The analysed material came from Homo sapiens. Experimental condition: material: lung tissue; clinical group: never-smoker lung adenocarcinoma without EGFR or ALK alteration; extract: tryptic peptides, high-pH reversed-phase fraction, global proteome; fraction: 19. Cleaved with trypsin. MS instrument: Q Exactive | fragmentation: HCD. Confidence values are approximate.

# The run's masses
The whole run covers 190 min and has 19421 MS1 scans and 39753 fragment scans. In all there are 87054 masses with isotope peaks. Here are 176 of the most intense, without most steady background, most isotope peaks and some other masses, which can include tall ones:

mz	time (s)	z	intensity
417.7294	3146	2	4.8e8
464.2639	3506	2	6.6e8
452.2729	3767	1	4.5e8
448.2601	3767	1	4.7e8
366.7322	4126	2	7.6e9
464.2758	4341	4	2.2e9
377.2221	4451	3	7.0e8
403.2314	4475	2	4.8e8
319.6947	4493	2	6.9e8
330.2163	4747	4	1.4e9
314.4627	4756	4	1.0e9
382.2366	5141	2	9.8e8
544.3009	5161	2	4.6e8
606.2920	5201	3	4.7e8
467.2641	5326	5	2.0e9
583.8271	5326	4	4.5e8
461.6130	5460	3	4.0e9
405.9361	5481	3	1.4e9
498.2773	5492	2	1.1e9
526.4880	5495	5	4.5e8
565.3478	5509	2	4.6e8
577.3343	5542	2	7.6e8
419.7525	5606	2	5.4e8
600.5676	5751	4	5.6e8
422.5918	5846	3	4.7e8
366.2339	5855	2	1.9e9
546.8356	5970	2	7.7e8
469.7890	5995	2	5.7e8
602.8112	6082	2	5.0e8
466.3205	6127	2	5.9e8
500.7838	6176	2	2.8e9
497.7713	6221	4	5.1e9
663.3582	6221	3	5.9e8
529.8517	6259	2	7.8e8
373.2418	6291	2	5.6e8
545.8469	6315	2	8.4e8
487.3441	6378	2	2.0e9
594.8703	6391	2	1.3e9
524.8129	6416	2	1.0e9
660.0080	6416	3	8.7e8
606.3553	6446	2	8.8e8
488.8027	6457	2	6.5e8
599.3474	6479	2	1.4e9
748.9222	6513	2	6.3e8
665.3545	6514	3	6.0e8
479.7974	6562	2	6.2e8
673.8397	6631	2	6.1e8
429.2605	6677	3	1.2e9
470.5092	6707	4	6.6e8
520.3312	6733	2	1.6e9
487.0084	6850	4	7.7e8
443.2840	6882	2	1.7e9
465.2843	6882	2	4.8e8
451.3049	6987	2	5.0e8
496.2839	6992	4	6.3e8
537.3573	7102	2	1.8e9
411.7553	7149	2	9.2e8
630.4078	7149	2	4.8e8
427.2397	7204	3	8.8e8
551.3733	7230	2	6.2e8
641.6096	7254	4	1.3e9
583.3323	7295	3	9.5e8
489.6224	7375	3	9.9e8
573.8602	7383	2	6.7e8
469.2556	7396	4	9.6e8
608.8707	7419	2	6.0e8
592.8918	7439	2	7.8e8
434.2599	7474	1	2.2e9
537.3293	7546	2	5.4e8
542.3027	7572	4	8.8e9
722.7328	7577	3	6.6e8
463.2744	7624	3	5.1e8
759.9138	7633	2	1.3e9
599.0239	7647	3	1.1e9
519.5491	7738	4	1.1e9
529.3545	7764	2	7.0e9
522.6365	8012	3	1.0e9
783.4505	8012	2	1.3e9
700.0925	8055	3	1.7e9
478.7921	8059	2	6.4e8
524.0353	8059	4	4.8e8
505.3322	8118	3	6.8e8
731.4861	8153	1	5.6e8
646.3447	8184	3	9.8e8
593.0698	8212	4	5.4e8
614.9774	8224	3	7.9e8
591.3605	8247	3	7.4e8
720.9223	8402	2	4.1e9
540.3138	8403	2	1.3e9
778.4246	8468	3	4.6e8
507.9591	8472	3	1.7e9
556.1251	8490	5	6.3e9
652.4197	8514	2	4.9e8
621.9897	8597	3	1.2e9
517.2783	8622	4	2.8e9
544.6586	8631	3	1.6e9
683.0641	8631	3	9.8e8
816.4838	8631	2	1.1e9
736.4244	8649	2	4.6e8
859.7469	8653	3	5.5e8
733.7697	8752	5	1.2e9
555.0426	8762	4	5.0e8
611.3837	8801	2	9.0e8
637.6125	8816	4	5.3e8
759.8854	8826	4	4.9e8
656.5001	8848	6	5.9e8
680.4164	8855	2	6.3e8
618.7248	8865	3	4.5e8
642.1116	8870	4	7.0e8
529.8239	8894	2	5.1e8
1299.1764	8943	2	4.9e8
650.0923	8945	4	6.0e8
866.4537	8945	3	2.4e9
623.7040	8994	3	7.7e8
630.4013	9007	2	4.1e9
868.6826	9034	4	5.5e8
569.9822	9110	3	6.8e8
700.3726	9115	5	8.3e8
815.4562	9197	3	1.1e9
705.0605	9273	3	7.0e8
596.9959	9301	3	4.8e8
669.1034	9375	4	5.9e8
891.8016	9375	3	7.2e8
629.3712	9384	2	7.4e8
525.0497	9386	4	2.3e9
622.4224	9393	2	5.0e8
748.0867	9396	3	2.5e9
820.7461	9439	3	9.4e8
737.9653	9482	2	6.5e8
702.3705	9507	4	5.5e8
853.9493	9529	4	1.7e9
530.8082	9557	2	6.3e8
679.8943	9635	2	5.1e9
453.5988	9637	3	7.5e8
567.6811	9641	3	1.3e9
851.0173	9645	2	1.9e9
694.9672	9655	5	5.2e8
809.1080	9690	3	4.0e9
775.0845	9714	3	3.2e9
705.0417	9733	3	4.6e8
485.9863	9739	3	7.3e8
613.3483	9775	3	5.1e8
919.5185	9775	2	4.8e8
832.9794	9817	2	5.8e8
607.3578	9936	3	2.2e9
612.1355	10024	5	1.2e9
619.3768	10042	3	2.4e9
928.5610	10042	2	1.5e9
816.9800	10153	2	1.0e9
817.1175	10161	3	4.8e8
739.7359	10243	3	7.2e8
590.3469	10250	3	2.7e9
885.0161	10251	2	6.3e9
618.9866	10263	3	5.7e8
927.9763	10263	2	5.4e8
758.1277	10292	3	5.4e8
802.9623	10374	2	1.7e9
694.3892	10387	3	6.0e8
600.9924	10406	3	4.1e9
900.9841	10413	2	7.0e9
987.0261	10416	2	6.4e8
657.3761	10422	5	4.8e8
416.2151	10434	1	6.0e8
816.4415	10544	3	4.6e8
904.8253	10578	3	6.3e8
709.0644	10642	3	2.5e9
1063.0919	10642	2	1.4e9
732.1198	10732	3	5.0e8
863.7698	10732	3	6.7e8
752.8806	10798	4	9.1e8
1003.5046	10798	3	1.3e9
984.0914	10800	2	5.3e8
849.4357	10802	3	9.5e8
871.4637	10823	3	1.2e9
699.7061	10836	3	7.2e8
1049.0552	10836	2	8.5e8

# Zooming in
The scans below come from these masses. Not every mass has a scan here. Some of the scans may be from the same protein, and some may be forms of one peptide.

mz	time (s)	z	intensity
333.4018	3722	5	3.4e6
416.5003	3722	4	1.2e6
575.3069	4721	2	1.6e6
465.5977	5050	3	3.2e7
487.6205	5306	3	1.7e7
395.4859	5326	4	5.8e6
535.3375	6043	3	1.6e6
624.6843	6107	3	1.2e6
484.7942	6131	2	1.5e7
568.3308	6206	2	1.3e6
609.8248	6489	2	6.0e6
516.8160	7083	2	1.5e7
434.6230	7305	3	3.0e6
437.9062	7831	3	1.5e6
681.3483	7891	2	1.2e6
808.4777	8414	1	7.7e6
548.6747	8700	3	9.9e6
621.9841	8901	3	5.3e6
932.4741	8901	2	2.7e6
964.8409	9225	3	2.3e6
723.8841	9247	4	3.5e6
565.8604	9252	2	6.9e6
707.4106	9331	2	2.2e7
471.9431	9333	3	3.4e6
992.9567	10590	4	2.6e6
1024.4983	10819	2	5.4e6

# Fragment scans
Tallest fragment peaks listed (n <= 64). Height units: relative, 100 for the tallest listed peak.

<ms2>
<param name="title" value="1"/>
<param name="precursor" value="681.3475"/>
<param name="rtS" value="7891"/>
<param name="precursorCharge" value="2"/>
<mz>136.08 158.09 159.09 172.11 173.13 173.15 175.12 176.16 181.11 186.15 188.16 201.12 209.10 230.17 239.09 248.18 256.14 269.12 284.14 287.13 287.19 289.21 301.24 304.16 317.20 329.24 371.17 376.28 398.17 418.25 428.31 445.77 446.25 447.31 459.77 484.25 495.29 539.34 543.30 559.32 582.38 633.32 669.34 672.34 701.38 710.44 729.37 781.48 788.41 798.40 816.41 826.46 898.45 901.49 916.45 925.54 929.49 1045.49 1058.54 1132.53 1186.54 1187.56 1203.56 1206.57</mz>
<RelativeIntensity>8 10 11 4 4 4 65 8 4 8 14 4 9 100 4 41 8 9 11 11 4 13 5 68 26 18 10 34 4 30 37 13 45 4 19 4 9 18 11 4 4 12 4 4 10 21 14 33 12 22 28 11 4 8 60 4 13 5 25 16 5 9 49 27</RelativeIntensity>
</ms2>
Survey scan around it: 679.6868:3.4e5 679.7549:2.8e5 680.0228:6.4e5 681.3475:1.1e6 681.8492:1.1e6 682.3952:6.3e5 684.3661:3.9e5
Candidates: {"[TMT6plex]-SEPWSLEER": 0.99}
Source protein: Mitochondria-eating protein (SPATA18, Q8TC71)
Explained peaks:
ion	m/z
y1-17	158.09
imm W	159.09
SL-28 internal	173.13
y1	175.12
SL internal	201.12
intact tag	230.17
PW-28 internal	256.14
PW internal	284.14
y2-17	287.13
a1	289.21
y2	304.16
b1	317.20
PWS internal	371.17
a2	418.25
b2	446.25
PWSL internal	484.25
b3	543.30
y5	633.32
p-18^2	672.34
a4	701.38
b4	729.37
a5	788.41
b5-18	798.40
b5	816.41
y7-18	898.45
a6	901.49
y7	916.45
b6	929.49
y8	1045.49
b7	1058.54

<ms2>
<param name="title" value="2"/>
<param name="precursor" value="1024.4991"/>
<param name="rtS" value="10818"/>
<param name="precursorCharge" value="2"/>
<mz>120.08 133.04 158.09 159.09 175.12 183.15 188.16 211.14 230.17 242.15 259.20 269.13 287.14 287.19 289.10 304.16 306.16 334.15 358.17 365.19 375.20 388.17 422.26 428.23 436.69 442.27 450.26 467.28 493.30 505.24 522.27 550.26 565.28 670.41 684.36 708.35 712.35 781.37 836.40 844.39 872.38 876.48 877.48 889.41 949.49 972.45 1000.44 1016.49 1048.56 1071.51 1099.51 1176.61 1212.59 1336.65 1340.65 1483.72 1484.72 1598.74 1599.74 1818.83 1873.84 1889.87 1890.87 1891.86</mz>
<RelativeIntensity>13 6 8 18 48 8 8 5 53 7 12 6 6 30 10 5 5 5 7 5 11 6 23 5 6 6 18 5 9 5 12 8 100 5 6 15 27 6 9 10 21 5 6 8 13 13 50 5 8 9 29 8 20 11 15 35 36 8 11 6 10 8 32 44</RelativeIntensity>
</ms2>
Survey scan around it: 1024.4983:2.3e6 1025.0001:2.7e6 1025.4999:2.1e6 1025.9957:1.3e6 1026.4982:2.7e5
Candidates: {"[TMT6plex]-GYDFC[Carbamidomethyl]QVLQWFAER": 0.99}
Source protein: EH domain-containing protein 4 (EHD4, Q9H223)
Explained peaks:
ion	m/z
imm F	120.08
imm C(cam)	133.04
y1-17	158.09
imm W	159.09
y1	175.12
intact tag	230.17
LQ internal	242.15
a1	259.20
y2-17	287.14
b1	287.19
C[Carbamidomethyl]Q internal	289.10
y2	304.16
WF-28 internal	306.16
WF internal	334.15
y3-17	358.17
y3	375.20
C[Carbamidomethyl]QV internal	388.17
a2	422.26
LQW internal	428.23
b2	450.26
y4-17	505.24
y4	522.27
b3	565.28
a4	684.36
y5	708.35
b4	712.35
y6	836.40
a5	844.39
b5	872.38
y7	949.49
a6	972.45
b6	1000.44
y8	1048.56
a7	1071.51
b7	1099.51
y9	1176.61
b8	1212.59
y10	1336.65
b9	1340.65
y11	1483.72
y11 M+1	1484.72
y12	1598.74
y12 M+1	1599.74

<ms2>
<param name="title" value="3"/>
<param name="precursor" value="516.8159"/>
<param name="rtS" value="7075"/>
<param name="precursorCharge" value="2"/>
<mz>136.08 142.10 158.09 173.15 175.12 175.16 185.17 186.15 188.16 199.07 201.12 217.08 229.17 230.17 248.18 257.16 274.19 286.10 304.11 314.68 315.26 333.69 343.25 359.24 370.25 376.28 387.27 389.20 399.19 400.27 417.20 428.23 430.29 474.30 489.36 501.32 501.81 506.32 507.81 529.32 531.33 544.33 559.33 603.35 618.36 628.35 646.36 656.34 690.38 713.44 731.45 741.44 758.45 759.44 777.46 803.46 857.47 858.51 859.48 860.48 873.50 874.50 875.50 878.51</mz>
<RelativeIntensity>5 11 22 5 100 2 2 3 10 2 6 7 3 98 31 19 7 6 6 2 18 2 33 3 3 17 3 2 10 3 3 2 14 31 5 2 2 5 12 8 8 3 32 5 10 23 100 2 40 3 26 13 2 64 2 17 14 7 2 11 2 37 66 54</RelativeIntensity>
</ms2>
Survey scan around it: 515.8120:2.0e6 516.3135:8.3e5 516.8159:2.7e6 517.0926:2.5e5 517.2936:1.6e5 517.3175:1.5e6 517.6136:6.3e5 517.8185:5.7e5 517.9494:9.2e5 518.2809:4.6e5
Candidates: {"[TMT6plex]-ISESLVR": 0.99}
Source protein: E3 ubiquitin-protein ligase UBR4 (UBR4, Q5T4S7)
Explained peaks:
ion	m/z
y1-17	158.09
y1	175.12
SE-18 internal	199.07
SL internal	201.12
SE internal	217.08
intact tag	230.17
y2-17	257.16
y2	274.19
SES-18 internal	286.10
SES internal	304.11
a1	315.26
b1	343.25
y3-17	370.25
y3	387.27
SESL internal	417.20
b2	430.29
y4	474.30
p-18^2	507.81
a3	531.33
b3	559.33
y5	603.35
a4	618.36
b4-18	628.35
b4	646.36
y6	690.38
a5	731.45
b5-18	741.44
b5	759.44
b6	858.51

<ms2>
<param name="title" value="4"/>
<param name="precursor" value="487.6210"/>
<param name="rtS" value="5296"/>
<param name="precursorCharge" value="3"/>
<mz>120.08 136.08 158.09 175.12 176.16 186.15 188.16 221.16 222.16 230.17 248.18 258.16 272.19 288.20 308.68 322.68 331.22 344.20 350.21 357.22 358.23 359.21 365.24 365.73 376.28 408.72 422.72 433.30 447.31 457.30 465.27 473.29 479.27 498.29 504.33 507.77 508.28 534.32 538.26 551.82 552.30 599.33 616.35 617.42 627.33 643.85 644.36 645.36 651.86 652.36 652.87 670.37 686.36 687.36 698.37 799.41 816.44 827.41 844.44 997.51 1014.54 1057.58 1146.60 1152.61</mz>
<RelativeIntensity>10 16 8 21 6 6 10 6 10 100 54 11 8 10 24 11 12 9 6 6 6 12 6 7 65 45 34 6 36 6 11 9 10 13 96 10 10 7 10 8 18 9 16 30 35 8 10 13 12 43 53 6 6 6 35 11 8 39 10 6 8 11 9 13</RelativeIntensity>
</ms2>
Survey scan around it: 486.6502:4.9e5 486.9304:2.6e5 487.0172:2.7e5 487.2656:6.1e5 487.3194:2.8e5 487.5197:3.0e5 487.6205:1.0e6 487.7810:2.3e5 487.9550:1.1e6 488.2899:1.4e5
Candidates: {"[TMT6plex]-EREAELGAK[TMT6plex]": 0.99}
Source protein: Polyadenylate-binding protein 4 (PABPC4, Q13310)
Explained peaks:
ion	m/z
intact tag	230.17
b2^2	258.16
b3^2	322.68
a1	331.22
b1	359.21
y1	376.28
b5^2	422.72
y2	447.31
y7-17^2	465.27
b6^2	479.27
b2-17	498.29
y3	504.33
b7^2	507.77
b7^2 M+1	508.28
y8^2	551.82
y4	617.42
b3-17	627.33
b3	644.36
b4-17	698.37
a5	816.44
b5-17	827.41
b5	844.44
b7-17	997.51
b7	1014.54

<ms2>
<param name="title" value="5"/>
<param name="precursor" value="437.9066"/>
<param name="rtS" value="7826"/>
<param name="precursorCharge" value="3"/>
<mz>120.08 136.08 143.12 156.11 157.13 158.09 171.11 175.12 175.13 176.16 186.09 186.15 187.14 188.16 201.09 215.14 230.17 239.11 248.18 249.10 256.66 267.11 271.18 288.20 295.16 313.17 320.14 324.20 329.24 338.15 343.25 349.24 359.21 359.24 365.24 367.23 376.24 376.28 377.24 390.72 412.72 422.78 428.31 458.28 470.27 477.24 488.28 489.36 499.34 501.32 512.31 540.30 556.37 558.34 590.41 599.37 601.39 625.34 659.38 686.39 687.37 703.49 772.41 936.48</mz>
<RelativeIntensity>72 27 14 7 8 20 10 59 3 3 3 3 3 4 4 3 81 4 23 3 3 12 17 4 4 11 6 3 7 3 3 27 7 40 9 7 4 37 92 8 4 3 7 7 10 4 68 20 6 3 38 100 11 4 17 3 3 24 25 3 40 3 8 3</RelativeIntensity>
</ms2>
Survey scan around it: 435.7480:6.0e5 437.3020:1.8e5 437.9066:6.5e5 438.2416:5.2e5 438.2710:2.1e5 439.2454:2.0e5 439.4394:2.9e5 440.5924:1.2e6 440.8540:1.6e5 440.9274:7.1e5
Candidates: {"[TMT6plex]-FYFHEALR": 0.99}
Source protein: Telomeric repeat-binding factor 2 (TERF2, Q15554)
Explained peaks:
ion	m/z
imm F	120.08
imm Y	136.08
y1-17	158.09
y1	175.12
EA internal	201.09
intact tag	230.17
HE-28 internal	239.11
HE-18 internal	249.10
HE internal	267.11
y2-17	271.18
y2	288.20
y5^2	313.17
HEA-18 internal	320.14
HEA internal	338.15
a1	349.24
y3	359.24
b1	377.24
b4^2	412.72
y4-18	470.27
b5^2	477.24
y4	488.28
a2	512.31
b2	540.30
y5	625.34
a3	659.38
b3	687.37
y6	772.41

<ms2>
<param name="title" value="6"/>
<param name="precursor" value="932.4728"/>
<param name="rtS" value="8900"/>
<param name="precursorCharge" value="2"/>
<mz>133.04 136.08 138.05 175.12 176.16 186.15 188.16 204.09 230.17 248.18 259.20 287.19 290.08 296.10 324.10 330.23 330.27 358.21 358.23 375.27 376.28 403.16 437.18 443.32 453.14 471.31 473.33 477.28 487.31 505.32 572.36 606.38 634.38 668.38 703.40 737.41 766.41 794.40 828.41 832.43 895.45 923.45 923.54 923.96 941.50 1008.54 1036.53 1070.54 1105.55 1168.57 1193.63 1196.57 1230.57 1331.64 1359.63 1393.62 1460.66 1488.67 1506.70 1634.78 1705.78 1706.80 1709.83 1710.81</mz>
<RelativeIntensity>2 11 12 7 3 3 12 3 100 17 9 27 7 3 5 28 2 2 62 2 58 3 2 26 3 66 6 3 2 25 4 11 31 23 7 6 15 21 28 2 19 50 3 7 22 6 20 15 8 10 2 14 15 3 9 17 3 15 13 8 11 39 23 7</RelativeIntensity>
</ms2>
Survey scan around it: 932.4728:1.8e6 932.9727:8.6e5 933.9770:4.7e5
Candidates: {"[TMT6plex]-GALYC[Carbamidomethyl]ELC[Carbamidomethyl]YEK[TMT6plex]": 0.99}
Source protein: PDZ and LIM domain protein 5 (PDLIM5, Q96HC4)
Explained peaks:
ion	m/z
imm C(cam)	133.04
imm Y	136.08
intact tag	230.17
a1	259.20
b1	287.19
C[Carbamidomethyl]E internal	290.08
YC[Carbamidomethyl]-28 internal	296.10
YC[Carbamidomethyl] internal	324.10
a2	330.23
b2	358.23
y1	376.28
C[Carbamidomethyl]EL internal	403.16
LYC[Carbamidomethyl] internal	437.18
a3	443.32
YC[Carbamidomethyl]E internal	453.14
b3	471.31
y2-18	487.31
y2	505.32
a4	606.38
b4	634.38
y3	668.38
a5	766.41
b5	794.40
y4	828.41
a6	895.45
b6	923.45
p-17^2	923.96
y5	941.50
a7	1008.54
b7	1036.53
y6	1070.54
a8	1168.57
b8	1196.57
y7	1230.57
a9	1331.64
b9	1359.63
y8	1393.62
b10	1488.67

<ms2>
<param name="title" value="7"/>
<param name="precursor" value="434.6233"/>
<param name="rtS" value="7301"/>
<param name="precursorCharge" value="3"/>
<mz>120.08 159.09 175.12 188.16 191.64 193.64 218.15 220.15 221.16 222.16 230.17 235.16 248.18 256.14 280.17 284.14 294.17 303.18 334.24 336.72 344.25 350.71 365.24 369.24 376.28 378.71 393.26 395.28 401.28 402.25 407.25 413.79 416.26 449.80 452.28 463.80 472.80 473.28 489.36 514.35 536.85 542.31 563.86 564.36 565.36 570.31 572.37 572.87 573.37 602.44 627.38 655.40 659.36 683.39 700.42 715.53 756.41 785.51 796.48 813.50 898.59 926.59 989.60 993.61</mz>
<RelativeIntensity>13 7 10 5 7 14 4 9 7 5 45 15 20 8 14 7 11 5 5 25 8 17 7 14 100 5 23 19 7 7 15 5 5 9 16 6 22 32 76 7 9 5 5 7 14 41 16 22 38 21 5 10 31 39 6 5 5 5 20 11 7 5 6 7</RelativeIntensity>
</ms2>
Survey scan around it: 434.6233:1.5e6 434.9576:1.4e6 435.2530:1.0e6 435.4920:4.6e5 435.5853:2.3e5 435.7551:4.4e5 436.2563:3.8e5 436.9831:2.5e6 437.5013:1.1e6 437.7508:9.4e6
Candidates: {"[TMT6plex]-KLNDLIK[TMT6plex]": 0.35, "K[TMT6plex]LNDLIK[TMT6plex]": 0.20}
Source protein: EH domain-containing protein 4 (EHD4, Q9H223) (or a close relative), if the peptide is right
Explained peaks, assuming the first:
ion	m/z
intact tag	230.17
b4^2	350.71
y1	376.28
b5^2	407.25
y5^2	416.26
b6^2	463.80
y6^2	472.80
y2	489.36
y3	602.44
b4-17	683.39
b4	700.42
a5	785.51
b5-17	796.48
b5	813.50
a6	898.59
b6	926.59

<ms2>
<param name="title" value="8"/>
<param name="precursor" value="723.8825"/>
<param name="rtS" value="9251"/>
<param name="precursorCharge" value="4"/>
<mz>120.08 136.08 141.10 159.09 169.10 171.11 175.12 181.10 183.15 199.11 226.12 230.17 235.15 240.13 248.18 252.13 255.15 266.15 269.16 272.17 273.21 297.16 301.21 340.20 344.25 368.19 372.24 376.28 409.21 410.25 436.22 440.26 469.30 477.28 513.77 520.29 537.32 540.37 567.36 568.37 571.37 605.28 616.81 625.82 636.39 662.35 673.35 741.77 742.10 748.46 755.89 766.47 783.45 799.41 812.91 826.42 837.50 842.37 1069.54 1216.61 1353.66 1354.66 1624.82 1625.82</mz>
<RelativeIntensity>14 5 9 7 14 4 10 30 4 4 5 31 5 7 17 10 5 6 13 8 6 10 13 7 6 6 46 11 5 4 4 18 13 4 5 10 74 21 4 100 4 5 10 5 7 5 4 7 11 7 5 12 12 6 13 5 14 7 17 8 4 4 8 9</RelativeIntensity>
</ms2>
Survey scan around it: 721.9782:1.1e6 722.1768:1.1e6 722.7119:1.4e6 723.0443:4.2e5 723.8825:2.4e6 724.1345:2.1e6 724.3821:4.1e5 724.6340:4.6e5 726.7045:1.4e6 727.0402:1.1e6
Candidates: {"[TMT6plex]-AAPVPTAPAAGAPLM[Oxidation]DFGNDFVPPAPR": 0.65, "[TMT6plex]-AAPVPTAP[Oxidation]AAGAPLMDFGNDFVPPAPR": 0.10, "[TMT6plex]-AAPVPTAPAAGAP[Oxidation]LMDFGNDFVPPAPR": 0.10}
Source protein: Reticulon-4 (RTN4, Q9NQC3)
Explained peaks, assuming the first:
ion	m/z
imm F	120.08
AP-28 internal	141.10
AP internal	169.10
PT-28 internal	171.11
y1	175.12
PT-18 internal	181.10
PT internal	199.11
GAP internal	226.12
intact tag	230.17
APA internal	240.13
y2-17	255.15
PPA internal	266.15
y5^2	269.16
y2	272.17
a1	273.21
PAAG internal	297.16
b1	301.21
a2	344.25
PAAGA internal	368.19
b2	372.24
y4	440.26
b3	469.30
y5-17	520.29
y5	537.32
a4	540.37
b4	568.37
y6	636.39
b6-18	748.46
b6	766.47
y7	783.45
b7	837.50
y10	1069.54
y11	1216.61
y15-64	1624.82
y15-64 M+1	1625.82

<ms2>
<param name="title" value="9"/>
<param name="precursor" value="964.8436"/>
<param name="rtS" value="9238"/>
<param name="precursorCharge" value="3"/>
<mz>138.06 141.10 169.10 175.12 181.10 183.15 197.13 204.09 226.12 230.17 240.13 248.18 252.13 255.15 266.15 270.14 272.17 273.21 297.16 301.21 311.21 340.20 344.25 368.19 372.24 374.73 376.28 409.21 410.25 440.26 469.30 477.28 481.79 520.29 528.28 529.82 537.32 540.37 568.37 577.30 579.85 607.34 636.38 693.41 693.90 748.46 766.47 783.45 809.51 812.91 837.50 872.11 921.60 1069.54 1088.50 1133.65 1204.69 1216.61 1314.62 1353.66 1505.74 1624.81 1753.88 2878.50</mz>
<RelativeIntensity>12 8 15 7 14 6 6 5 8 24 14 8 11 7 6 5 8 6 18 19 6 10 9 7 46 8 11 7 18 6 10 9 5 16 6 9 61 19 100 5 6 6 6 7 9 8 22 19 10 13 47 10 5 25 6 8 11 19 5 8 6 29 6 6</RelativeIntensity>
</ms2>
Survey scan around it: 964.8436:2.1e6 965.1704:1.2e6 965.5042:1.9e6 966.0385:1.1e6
Candidates: {"[TMT6plex]-AAPVPTAPAAGAPLM[Oxidation]DFGNDFVPPAPR": 0.75, "[TMT6plex]-AAPVPTAPAAGAP[Oxidation]LMDFGNDFVPPAPR": 0.15}
Source protein: Reticulon-4 (RTN4, Q9NQC3)
Explained peaks, assuming the first:
ion	m/z
AP-28 internal	141.10
AP internal	169.10
y1	175.12
PV internal	197.13
GAP internal	226.12
intact tag	230.17
APA internal	240.13
PTA-18 internal	252.13
y2-17	255.15
PPA internal	266.15
PTA internal	270.14
y2	272.17
a1	273.21
PAAG internal	297.16
b1	301.21
a2	344.25
PAAGA internal	368.19
b2	372.24
y4	440.26
b3	469.30
y5-17	520.29
y5	537.32
a4	540.37
b4	568.37
y6	636.38
b6-18	748.46
b6	766.47
y7	783.45
a7	809.51
b7	837.50
y10	1069.54
b11	1133.65
b12	1204.69
y11	1216.61
y12-17	1314.62
y15-64	1624.81

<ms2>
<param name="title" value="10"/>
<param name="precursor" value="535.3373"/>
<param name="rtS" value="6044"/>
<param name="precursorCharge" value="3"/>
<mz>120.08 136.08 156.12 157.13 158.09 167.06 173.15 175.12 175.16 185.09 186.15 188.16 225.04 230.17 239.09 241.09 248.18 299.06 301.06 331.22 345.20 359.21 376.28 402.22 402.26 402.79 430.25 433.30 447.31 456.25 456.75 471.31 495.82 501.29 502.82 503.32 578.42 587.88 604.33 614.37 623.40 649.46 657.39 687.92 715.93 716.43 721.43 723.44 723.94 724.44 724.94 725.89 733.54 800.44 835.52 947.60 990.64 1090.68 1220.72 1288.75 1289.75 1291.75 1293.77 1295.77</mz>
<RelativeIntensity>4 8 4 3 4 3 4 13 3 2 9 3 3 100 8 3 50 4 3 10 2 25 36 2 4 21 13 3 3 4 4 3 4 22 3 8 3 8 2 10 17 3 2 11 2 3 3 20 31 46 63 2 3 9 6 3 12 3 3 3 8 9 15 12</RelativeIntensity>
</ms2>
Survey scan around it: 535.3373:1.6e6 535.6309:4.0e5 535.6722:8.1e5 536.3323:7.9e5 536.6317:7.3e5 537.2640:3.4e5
Candidates: {"[TMT6plex]-EAELGAK[TMT6plex]AK[TMT6plex]": 0.60}
Source protein: Polyadenylate-binding protein 4 (PABPC4, Q13310), if the peptide is right
Explained peaks:
ion	m/z
intact tag	230.17
a1	331.22
b1	359.21
y1	376.28
a2	402.26
y3^2	402.79
b2	430.25
y2	447.31
y7^2	587.88
y8^2	623.40
b6	800.44

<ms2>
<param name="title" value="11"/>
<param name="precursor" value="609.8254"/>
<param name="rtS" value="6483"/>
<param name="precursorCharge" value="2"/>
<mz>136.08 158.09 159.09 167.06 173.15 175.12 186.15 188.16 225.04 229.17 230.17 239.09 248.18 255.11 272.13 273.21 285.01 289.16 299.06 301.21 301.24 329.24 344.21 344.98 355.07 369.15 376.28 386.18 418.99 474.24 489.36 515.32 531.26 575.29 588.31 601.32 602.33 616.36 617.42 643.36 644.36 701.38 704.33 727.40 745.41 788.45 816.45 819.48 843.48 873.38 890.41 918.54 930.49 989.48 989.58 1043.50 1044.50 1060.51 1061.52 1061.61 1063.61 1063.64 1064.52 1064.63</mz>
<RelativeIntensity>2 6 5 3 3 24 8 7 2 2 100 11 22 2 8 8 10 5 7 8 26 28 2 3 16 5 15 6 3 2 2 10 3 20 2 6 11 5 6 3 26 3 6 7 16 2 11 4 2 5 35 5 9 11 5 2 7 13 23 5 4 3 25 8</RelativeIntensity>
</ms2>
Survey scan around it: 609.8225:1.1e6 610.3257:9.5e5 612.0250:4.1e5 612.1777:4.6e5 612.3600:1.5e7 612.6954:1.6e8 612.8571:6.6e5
Candidates: {"[TMT6plex]-VWETANNR": 0.99}
Source protein: WD repeat-containing protein 43 (WDR43, Q15061)
Explained peaks:
ion	m/z
y1-17	158.09
imm W	159.09
y1	175.12
intact tag	230.17
y2-17	272.13
y2	289.16
a1	301.24
b1	329.24
y3-17	386.18
y4	474.24
b2	515.32
y5	575.29
p-17^2	601.32
a3	616.36
b3	644.36
y6	704.33
b4-18	727.40
b4	745.41
a5	788.45
b5	816.45
y7-17	873.38
y7	890.41
b6	930.49

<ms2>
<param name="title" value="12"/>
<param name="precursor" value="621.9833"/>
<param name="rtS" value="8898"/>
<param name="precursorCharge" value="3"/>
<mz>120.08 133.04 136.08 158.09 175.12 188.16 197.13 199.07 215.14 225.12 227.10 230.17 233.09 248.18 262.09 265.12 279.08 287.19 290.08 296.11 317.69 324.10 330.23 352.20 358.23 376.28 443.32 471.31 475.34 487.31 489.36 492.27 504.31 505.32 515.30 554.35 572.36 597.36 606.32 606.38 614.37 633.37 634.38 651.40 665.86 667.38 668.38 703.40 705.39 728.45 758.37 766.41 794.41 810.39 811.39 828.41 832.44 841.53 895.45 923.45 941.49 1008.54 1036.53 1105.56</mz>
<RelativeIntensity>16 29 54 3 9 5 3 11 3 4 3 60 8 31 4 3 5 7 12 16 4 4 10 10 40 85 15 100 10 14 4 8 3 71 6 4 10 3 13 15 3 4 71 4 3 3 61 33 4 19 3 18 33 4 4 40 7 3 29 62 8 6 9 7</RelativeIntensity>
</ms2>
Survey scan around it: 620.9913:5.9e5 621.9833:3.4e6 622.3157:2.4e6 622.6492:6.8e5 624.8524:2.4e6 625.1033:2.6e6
The same neutral mass as scan 6, in a different charge state and at about the same time. Shared peaks include scan 6's b5, b6, b7, y1, y2, y3, y4 and y5.
Candidates: {"[TMT6plex]-GALYC[Carbamidomethyl]ELC[Carbamidomethyl]YEK[TMT6plex]": 0.99}
Source protein: PDZ and LIM domain protein 5 (PDLIM5, Q96HC4)
Explained peaks:
ion	m/z
imm C(cam)	133.04
imm Y	136.08
intact tag	230.17
C[Carbamidomethyl]E-28 internal	262.09
b1	287.19
C[Carbamidomethyl]E internal	290.08
YC[Carbamidomethyl]-28 internal	296.11
YC[Carbamidomethyl] internal	324.10
a2	330.23
b2	358.23
y1	376.28
a3	443.32
b3	471.31
y2-18	487.31
y2	505.32
a4	606.38
b4	634.38
y3	668.38
a5	766.41
b5	794.41
y4-17	811.39
y4	828.41
a6	895.45
b6	923.45
y5	941.49
a7	1008.54
b7	1036.53

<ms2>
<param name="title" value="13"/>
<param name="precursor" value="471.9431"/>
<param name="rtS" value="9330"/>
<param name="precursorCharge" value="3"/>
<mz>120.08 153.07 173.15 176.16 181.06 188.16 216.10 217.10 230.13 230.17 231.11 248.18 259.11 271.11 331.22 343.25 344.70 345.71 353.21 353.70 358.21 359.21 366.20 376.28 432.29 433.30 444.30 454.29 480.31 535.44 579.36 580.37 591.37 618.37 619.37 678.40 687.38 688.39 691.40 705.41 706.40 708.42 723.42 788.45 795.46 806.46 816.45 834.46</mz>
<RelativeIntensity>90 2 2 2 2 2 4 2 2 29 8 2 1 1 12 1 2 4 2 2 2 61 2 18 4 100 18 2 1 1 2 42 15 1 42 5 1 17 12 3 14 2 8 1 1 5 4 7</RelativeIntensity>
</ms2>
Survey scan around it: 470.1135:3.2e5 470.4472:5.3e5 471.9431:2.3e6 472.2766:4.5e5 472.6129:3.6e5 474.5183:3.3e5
Candidates: {"[TMT6plex]-ELFSQFGK[TMT6plex]": 0.99}
Source protein: Polyadenylate-binding protein 4 (PABPC4, Q13310)
Explained peaks:
ion	m/z
imm F	120.08
SQ internal	216.10
intact tag	230.17
a1	331.22
b1	359.21
y1	376.28
y2	433.30
a2	444.30
b2-18	454.29
y3	580.37
a3	591.37
b3	619.37
a4	678.40
b4-18	688.39
y4-17	691.40
b4	706.40
y4	708.42
y5	795.46
a5	806.46
b5-18	816.45
b5	834.46

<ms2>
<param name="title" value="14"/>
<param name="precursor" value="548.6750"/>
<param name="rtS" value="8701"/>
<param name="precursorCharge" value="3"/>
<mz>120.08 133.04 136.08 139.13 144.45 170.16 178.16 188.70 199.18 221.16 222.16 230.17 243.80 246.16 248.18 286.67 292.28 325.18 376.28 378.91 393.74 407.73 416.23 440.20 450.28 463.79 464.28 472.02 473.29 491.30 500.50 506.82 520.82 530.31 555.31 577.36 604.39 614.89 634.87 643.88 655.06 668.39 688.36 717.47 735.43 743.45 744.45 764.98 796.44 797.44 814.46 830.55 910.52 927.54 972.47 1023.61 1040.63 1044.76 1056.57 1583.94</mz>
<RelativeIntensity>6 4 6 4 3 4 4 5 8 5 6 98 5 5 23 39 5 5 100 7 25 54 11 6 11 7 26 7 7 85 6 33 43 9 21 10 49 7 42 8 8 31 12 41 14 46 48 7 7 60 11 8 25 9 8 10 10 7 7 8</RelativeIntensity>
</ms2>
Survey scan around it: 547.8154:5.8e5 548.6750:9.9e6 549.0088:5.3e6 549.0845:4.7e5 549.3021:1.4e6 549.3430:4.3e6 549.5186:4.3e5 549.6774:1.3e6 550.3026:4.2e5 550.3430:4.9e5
Candidates: {"[TMT6plex]-GERLELLIDK[TMT6plex]": 0.99}
Source protein: Vesicle-associated membrane protein 7 (VAMP7, P51809)
Explained peaks:
ion	m/z
intact tag	230.17
y2^2	246.16
b3^2	286.67
y1	376.28
b5^2	407.73
b2	416.23
b6^2	464.28
y2-18	473.29
y2	491.30
b7^2	520.82
b3-17	555.31
b8^2	577.36
y3	604.39
y8^2	614.89
b9^2	634.87
b4-17	668.39
y4	717.47
b5-17	797.44
b5	814.46
y5	830.55
b6-17	910.52
b6	927.54
b7-17	1023.61
b7	1040.63

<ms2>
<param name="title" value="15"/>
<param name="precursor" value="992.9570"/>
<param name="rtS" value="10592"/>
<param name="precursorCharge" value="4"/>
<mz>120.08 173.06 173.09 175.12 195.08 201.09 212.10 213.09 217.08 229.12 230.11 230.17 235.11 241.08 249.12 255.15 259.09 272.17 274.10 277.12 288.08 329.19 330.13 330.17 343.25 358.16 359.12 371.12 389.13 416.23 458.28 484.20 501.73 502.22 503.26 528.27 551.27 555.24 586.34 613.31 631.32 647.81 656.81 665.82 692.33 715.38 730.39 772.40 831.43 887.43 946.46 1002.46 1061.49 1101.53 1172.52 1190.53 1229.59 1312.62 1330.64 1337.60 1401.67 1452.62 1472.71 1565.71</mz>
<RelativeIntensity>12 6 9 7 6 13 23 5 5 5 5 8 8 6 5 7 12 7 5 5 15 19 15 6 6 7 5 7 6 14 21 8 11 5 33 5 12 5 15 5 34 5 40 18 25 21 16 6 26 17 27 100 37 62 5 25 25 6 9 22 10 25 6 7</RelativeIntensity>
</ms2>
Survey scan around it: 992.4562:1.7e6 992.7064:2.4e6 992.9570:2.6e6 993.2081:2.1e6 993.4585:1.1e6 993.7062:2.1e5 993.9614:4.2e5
Candidates: not identified

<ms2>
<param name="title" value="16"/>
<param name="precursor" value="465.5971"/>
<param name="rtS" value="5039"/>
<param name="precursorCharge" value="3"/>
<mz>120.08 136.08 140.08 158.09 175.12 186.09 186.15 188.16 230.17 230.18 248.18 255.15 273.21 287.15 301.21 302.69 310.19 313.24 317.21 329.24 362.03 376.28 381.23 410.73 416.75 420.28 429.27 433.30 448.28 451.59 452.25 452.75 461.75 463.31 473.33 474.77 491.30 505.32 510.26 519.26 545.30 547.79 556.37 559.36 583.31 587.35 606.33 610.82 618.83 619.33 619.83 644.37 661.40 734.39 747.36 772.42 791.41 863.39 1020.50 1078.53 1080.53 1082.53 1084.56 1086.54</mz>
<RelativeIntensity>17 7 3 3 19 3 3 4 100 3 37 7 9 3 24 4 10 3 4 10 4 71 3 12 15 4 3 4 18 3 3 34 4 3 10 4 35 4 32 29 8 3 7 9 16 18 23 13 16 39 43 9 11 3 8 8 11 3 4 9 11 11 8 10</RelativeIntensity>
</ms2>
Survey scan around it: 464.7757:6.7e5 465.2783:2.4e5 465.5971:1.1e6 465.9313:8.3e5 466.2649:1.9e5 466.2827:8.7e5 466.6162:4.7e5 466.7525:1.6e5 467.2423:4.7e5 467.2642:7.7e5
Candidates: {"[TMT6plex]-AFRGQDDK[TMT6plex]": 0.99}
Source protein: EH domain-containing protein 4 (EHD4, Q9H223)
Explained peaks:
ion	m/z
imm F	120.08
intact tag	230.17
a1	273.21
b1	301.21
b3^2	302.69
y1	376.28
a2	420.28
b2	448.28
b6^2	452.75
y2	491.30
b7^2	510.26
y7^2	547.79
b3-17	587.35
y3	606.33
b4-17	644.37
b4	661.40
y4	734.39
y5	791.41

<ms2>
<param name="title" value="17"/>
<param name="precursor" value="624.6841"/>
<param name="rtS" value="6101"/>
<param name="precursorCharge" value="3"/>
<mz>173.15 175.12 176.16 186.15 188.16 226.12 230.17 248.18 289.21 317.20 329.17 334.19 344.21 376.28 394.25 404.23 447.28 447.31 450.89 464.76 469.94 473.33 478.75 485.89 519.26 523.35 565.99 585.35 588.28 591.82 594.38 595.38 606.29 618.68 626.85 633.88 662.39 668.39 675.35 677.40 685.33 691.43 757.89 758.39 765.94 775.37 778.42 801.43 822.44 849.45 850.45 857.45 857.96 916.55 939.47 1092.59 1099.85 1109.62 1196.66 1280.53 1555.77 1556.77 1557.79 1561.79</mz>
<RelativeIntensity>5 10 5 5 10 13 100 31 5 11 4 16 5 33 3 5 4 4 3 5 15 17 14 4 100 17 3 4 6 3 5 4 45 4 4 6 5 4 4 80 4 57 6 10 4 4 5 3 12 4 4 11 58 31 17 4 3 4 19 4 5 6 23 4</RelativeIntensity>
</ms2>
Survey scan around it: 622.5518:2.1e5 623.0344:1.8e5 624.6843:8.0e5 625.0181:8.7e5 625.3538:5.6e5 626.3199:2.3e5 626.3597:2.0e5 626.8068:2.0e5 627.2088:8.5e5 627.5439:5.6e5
Candidates: {"[TMT6plex]-SSDSPPRPQPAFK[TMT6plex]": 0.99}
Source protein: Reticulon-4 (RTN4, Q9NQC3)
Explained peaks:
ion	m/z
PQ internal	226.12
intact tag	230.17
a1	289.21
b1	317.20
y1	376.28
b2	404.23
b7^2	478.75
b3	519.26
y2	523.35
y8^2	585.35
b4-18	588.28
y3	594.38
b4	606.29
p-18^3	618.68
y9^2	633.88
y10-18^2	668.39
b11^2	675.35
y10^2	677.40
b5-18	685.33
y4	691.43
y12^2	778.42
y6	916.55
b7-17	939.47

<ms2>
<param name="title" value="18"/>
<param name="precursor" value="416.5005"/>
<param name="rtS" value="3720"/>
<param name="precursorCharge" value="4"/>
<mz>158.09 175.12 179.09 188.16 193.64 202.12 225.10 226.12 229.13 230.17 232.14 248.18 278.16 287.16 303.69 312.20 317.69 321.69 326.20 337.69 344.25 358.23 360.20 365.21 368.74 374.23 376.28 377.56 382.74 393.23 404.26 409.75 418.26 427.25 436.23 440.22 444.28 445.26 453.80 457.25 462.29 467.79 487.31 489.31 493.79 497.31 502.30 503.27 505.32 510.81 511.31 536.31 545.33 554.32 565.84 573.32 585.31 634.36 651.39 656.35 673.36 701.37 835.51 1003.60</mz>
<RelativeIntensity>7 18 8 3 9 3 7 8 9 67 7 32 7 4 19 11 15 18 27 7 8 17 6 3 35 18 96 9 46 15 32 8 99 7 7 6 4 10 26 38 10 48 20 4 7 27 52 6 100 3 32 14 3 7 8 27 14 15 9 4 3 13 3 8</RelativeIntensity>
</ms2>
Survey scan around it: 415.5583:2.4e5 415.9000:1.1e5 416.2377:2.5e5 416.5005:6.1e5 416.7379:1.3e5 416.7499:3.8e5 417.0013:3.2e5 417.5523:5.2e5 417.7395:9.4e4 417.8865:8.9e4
Candidates: {"[TMT6plex]-RQHLAVSHEK[TMT6plex]": 0.99}
Source protein: E3 ubiquitin-protein ligase UBR4 (UBR4, Q5T4S7)
Explained peaks:
ion	m/z
b1^2	193.64
SH internal	225.10
intact tag	230.17
b6^3	312.20
b3-17^2	317.69
y3^2	321.69
b3^2	326.20
y4^2	365.21
b4-17^2	374.23
y1	376.28
b4^2	382.74
b5-17^2	409.75
b5^2	418.26
b6^2	467.79
y2-18	487.31
b7-18^2	502.30
y2	505.32
b7^2	511.31
b3-17	634.36
b3	651.39
b5	835.51
b7-18	1003.60

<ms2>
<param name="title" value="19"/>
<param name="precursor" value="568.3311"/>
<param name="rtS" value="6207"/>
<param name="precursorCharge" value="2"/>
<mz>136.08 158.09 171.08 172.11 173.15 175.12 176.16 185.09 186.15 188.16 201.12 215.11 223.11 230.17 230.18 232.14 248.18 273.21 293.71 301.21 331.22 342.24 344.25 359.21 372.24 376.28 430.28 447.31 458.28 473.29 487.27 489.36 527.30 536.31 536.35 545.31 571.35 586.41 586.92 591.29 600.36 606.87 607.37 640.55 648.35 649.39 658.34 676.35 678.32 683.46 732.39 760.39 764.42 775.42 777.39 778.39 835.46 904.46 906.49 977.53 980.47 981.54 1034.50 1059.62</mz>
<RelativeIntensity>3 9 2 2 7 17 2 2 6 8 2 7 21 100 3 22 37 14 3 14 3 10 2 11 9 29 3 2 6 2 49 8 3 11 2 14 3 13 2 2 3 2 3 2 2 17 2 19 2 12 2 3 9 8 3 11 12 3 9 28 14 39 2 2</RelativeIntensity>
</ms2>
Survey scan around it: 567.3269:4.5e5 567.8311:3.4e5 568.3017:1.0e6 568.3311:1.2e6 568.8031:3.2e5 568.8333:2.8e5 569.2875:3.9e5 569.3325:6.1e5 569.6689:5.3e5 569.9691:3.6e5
Candidates: not identified

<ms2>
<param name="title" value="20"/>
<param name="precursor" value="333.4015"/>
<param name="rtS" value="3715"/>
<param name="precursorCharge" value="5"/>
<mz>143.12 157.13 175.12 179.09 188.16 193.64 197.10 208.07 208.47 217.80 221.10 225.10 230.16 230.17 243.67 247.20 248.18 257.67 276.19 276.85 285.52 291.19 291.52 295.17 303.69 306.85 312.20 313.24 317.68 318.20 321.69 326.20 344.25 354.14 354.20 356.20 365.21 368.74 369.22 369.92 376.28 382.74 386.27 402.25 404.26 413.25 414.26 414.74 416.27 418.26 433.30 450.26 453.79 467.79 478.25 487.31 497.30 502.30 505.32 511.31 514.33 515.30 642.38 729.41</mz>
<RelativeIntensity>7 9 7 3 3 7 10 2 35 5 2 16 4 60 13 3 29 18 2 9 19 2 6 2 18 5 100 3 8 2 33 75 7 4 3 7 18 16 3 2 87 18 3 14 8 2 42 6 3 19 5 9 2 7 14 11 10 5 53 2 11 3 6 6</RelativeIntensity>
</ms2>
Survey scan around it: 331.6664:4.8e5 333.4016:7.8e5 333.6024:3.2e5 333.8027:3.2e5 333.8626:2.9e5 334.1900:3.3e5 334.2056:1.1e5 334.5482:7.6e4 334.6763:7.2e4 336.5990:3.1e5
The same neutral mass as scan 18, at another charge and at about the same time. Shared peaks include that scan's b5^2, b6^2, b6^3, b7^2, y1, y2, y3^2 and y4^2.
Candidates: {"[TMT6plex]-RQHLAVSHEK[TMT6plex]": 0.99}
Source protein: E3 ubiquitin-protein ligase UBR4 (UBR4, Q5T4S7)
Explained peaks:
ion	m/z
b1^2	193.64
SH-28 internal	197.10
b3^3	217.80
SH internal	225.10
intact tag	230.17
b2^2	257.67
b6^3	312.20
b3-17^2	317.68
y3^2	321.69
b3^2	326.20
SHE internal	354.14
y4-18^2	356.20
y4^2	365.21
y1	376.28
b4^2	382.74
b1	386.27
y5^2	414.74
b5^2	418.26
y6^2	450.26
b6^2	467.79
y2-18	487.31
b2-17	497.30
b7-18^2	502.30
y2	505.32
b7^2	511.31
b2	514.33
y3	642.38
y4	729.41

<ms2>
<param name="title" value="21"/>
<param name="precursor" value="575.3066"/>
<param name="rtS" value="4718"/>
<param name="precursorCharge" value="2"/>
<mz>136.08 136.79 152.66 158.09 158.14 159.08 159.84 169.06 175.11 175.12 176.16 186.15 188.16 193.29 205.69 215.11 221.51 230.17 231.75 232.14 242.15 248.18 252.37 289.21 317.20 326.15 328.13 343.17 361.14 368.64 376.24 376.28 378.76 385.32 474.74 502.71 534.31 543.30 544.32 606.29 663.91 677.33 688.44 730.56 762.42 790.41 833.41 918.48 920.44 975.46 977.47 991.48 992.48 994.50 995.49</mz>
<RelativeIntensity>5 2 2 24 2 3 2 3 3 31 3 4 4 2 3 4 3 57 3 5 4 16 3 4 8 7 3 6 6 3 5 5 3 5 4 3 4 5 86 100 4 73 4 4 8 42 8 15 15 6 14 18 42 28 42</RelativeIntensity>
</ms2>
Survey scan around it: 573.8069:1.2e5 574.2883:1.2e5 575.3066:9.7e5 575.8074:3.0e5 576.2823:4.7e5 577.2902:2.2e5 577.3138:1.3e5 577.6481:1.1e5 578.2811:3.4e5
Candidates: {"[TMT6plex]-SSSDALQGR": 0.98}
Source protein: Serine incorporator 5 (SERINC5, Q86VE9)
Explained peaks:
ion	m/z
y1-17	158.09
y1	175.12
y2-17	215.11
intact tag	230.17
y2	232.14
LQ internal	242.15
a1	289.21
b1	317.20
y3-17	343.17
SSDA internal	361.14
a2	376.24
y5	544.32
b4	606.29
b5	677.33
a6	762.42
b6	790.41
y8	833.41
b7	918.48

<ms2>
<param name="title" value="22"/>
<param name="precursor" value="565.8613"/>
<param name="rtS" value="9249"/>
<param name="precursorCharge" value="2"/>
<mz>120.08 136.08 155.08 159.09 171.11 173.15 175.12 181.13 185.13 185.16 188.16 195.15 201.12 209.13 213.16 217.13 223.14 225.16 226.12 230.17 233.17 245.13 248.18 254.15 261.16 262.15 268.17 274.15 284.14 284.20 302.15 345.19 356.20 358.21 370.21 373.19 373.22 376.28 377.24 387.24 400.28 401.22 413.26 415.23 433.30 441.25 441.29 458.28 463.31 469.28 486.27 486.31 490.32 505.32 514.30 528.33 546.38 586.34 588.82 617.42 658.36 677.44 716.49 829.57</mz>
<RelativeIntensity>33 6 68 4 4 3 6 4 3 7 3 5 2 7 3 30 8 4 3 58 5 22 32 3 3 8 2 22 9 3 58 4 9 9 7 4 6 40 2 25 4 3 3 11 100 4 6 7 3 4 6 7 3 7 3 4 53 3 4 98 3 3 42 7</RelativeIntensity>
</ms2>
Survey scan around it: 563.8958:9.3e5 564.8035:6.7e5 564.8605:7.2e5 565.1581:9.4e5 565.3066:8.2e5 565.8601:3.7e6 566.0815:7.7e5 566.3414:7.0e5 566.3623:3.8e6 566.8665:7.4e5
Candidates: {"GPFLVALGK[TMT6plex]": 0.99}
Source protein: PDZ and LIM domain protein 5 (PDLIM5, Q96HC4)
Explained peaks:
ion	m/z
imm F	120.08
b2	155.08
VA internal	171.11
AL internal	185.13
LV-28 internal	185.16
LV internal	213.16
PF-28 internal	217.13
intact tag	230.17
FL-28 internal	233.17
PF internal	245.13
FL internal	261.16
a3	274.15
b3-18	284.14
LVA internal	284.20
b3	302.15
PFL internal	358.21
y1	376.28
a4	387.24
b4	415.23
y2	433.30
a5	486.31
b5	514.30
y3	546.38
y4	617.42
y5	716.49
y6	829.57

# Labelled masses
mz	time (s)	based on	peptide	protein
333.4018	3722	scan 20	[TMT6plex]-RQHLAVSHEK[TMT6plex]	UBR4
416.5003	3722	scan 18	[TMT6plex]-RQHLAVSHEK[TMT6plex]	UBR4
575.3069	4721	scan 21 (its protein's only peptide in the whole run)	[TMT6plex]-SSSDALQGR	SERINC5 (rests on one peptide)
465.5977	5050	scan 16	[TMT6plex]-AFRGQDDK[TMT6plex]	EHD4
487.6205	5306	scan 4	[TMT6plex]-EREAELGAK[TMT6plex]	PABPC4
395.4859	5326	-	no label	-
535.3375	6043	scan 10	[TMT6plex]-EAELGAK[TMT6plex]AK[TMT6plex] (uncertain)	PABPC4, if the peptide is right
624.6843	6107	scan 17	[TMT6plex]-SSDSPPRPQPAFK[TMT6plex]	RTN4
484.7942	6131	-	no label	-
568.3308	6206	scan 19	no label	-
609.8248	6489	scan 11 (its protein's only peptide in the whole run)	[TMT6plex]-VWETANNR	WDR43 (rests on one peptide)
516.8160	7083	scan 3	[TMT6plex]-ISESLVR	UBR4
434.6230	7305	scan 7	[TMT6plex]-KLNDLIK[TMT6plex] (only a guess)	EHD4 (or a close relative), if the peptide is right
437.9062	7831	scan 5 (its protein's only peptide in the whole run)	[TMT6plex]-FYFHEALR	TERF2 (rests on one peptide)
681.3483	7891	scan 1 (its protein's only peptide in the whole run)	[TMT6plex]-SEPWSLEER	SPATA18 (rests on one peptide)
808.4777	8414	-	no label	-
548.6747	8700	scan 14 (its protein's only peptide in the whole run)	[TMT6plex]-GERLELLIDK[TMT6plex]	VAMP7 (rests on one peptide)
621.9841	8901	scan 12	[TMT6plex]-GALYC[Carbamidomethyl]ELC[Carbamidomethyl]YEK[TMT6plex]	PDLIM5
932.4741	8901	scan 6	[TMT6plex]-GALYC[Carbamidomethyl]ELC[Carbamidomethyl]YEK[TMT6plex]	PDLIM5
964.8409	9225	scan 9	[TMT6plex]-AAPVPTAPAAGAPLM[Oxidation]DFGNDFVPPAPR (site uncertain)	RTN4
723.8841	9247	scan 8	[TMT6plex]-AAPVPTAPAAGAPLM[Oxidation]DFGNDFVPPAPR (site uncertain)	RTN4
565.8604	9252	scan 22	GPFLVALGK[TMT6plex]	PDLIM5
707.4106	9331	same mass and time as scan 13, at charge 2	[TMT6plex]-ELFSQFGK[TMT6plex]	PABPC4
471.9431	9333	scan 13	[TMT6plex]-ELFSQFGK[TMT6plex]	PABPC4
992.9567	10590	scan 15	no label	-
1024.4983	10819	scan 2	[TMT6plex]-GYDFC[Carbamidomethyl]QVLQWFAER	EHD4

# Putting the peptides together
- Scans 2 and 16: 2 peptides of EH domain-containing protein 4 (EHD4, Q9H223). These scans cover residues 171-184 and 209-216 of its 541 residues. Scan 7 may belong here too.
- Scans 3, 18 and 20: 2 peptides of E3 ubiquitin-protein ligase UBR4 (UBR4, Q5T4S7). These scans cover residues 1751-1757 and 1909-1918 of its 5183 residues.
- Scans 4 and 13: 2 peptides of Polyadenylate-binding protein 4 (PABPC4, Q13310). These scans cover residues 178-186 and 209-216 of its 644 residues. Scan 10 may belong here too.
- Scans 6, 12 and 22: 2 peptides of PDZ and LIM domain protein 5 (PDLIM5, Q96HC4). These scans cover residues 429-437 and 463-473 of its 596 residues.
- Scans 8, 9 and 17: 2 peptides of Reticulon-4 (RTN4, Q9NQC3). These scans cover residues 12-24 and 65-91 of its 1192 residues.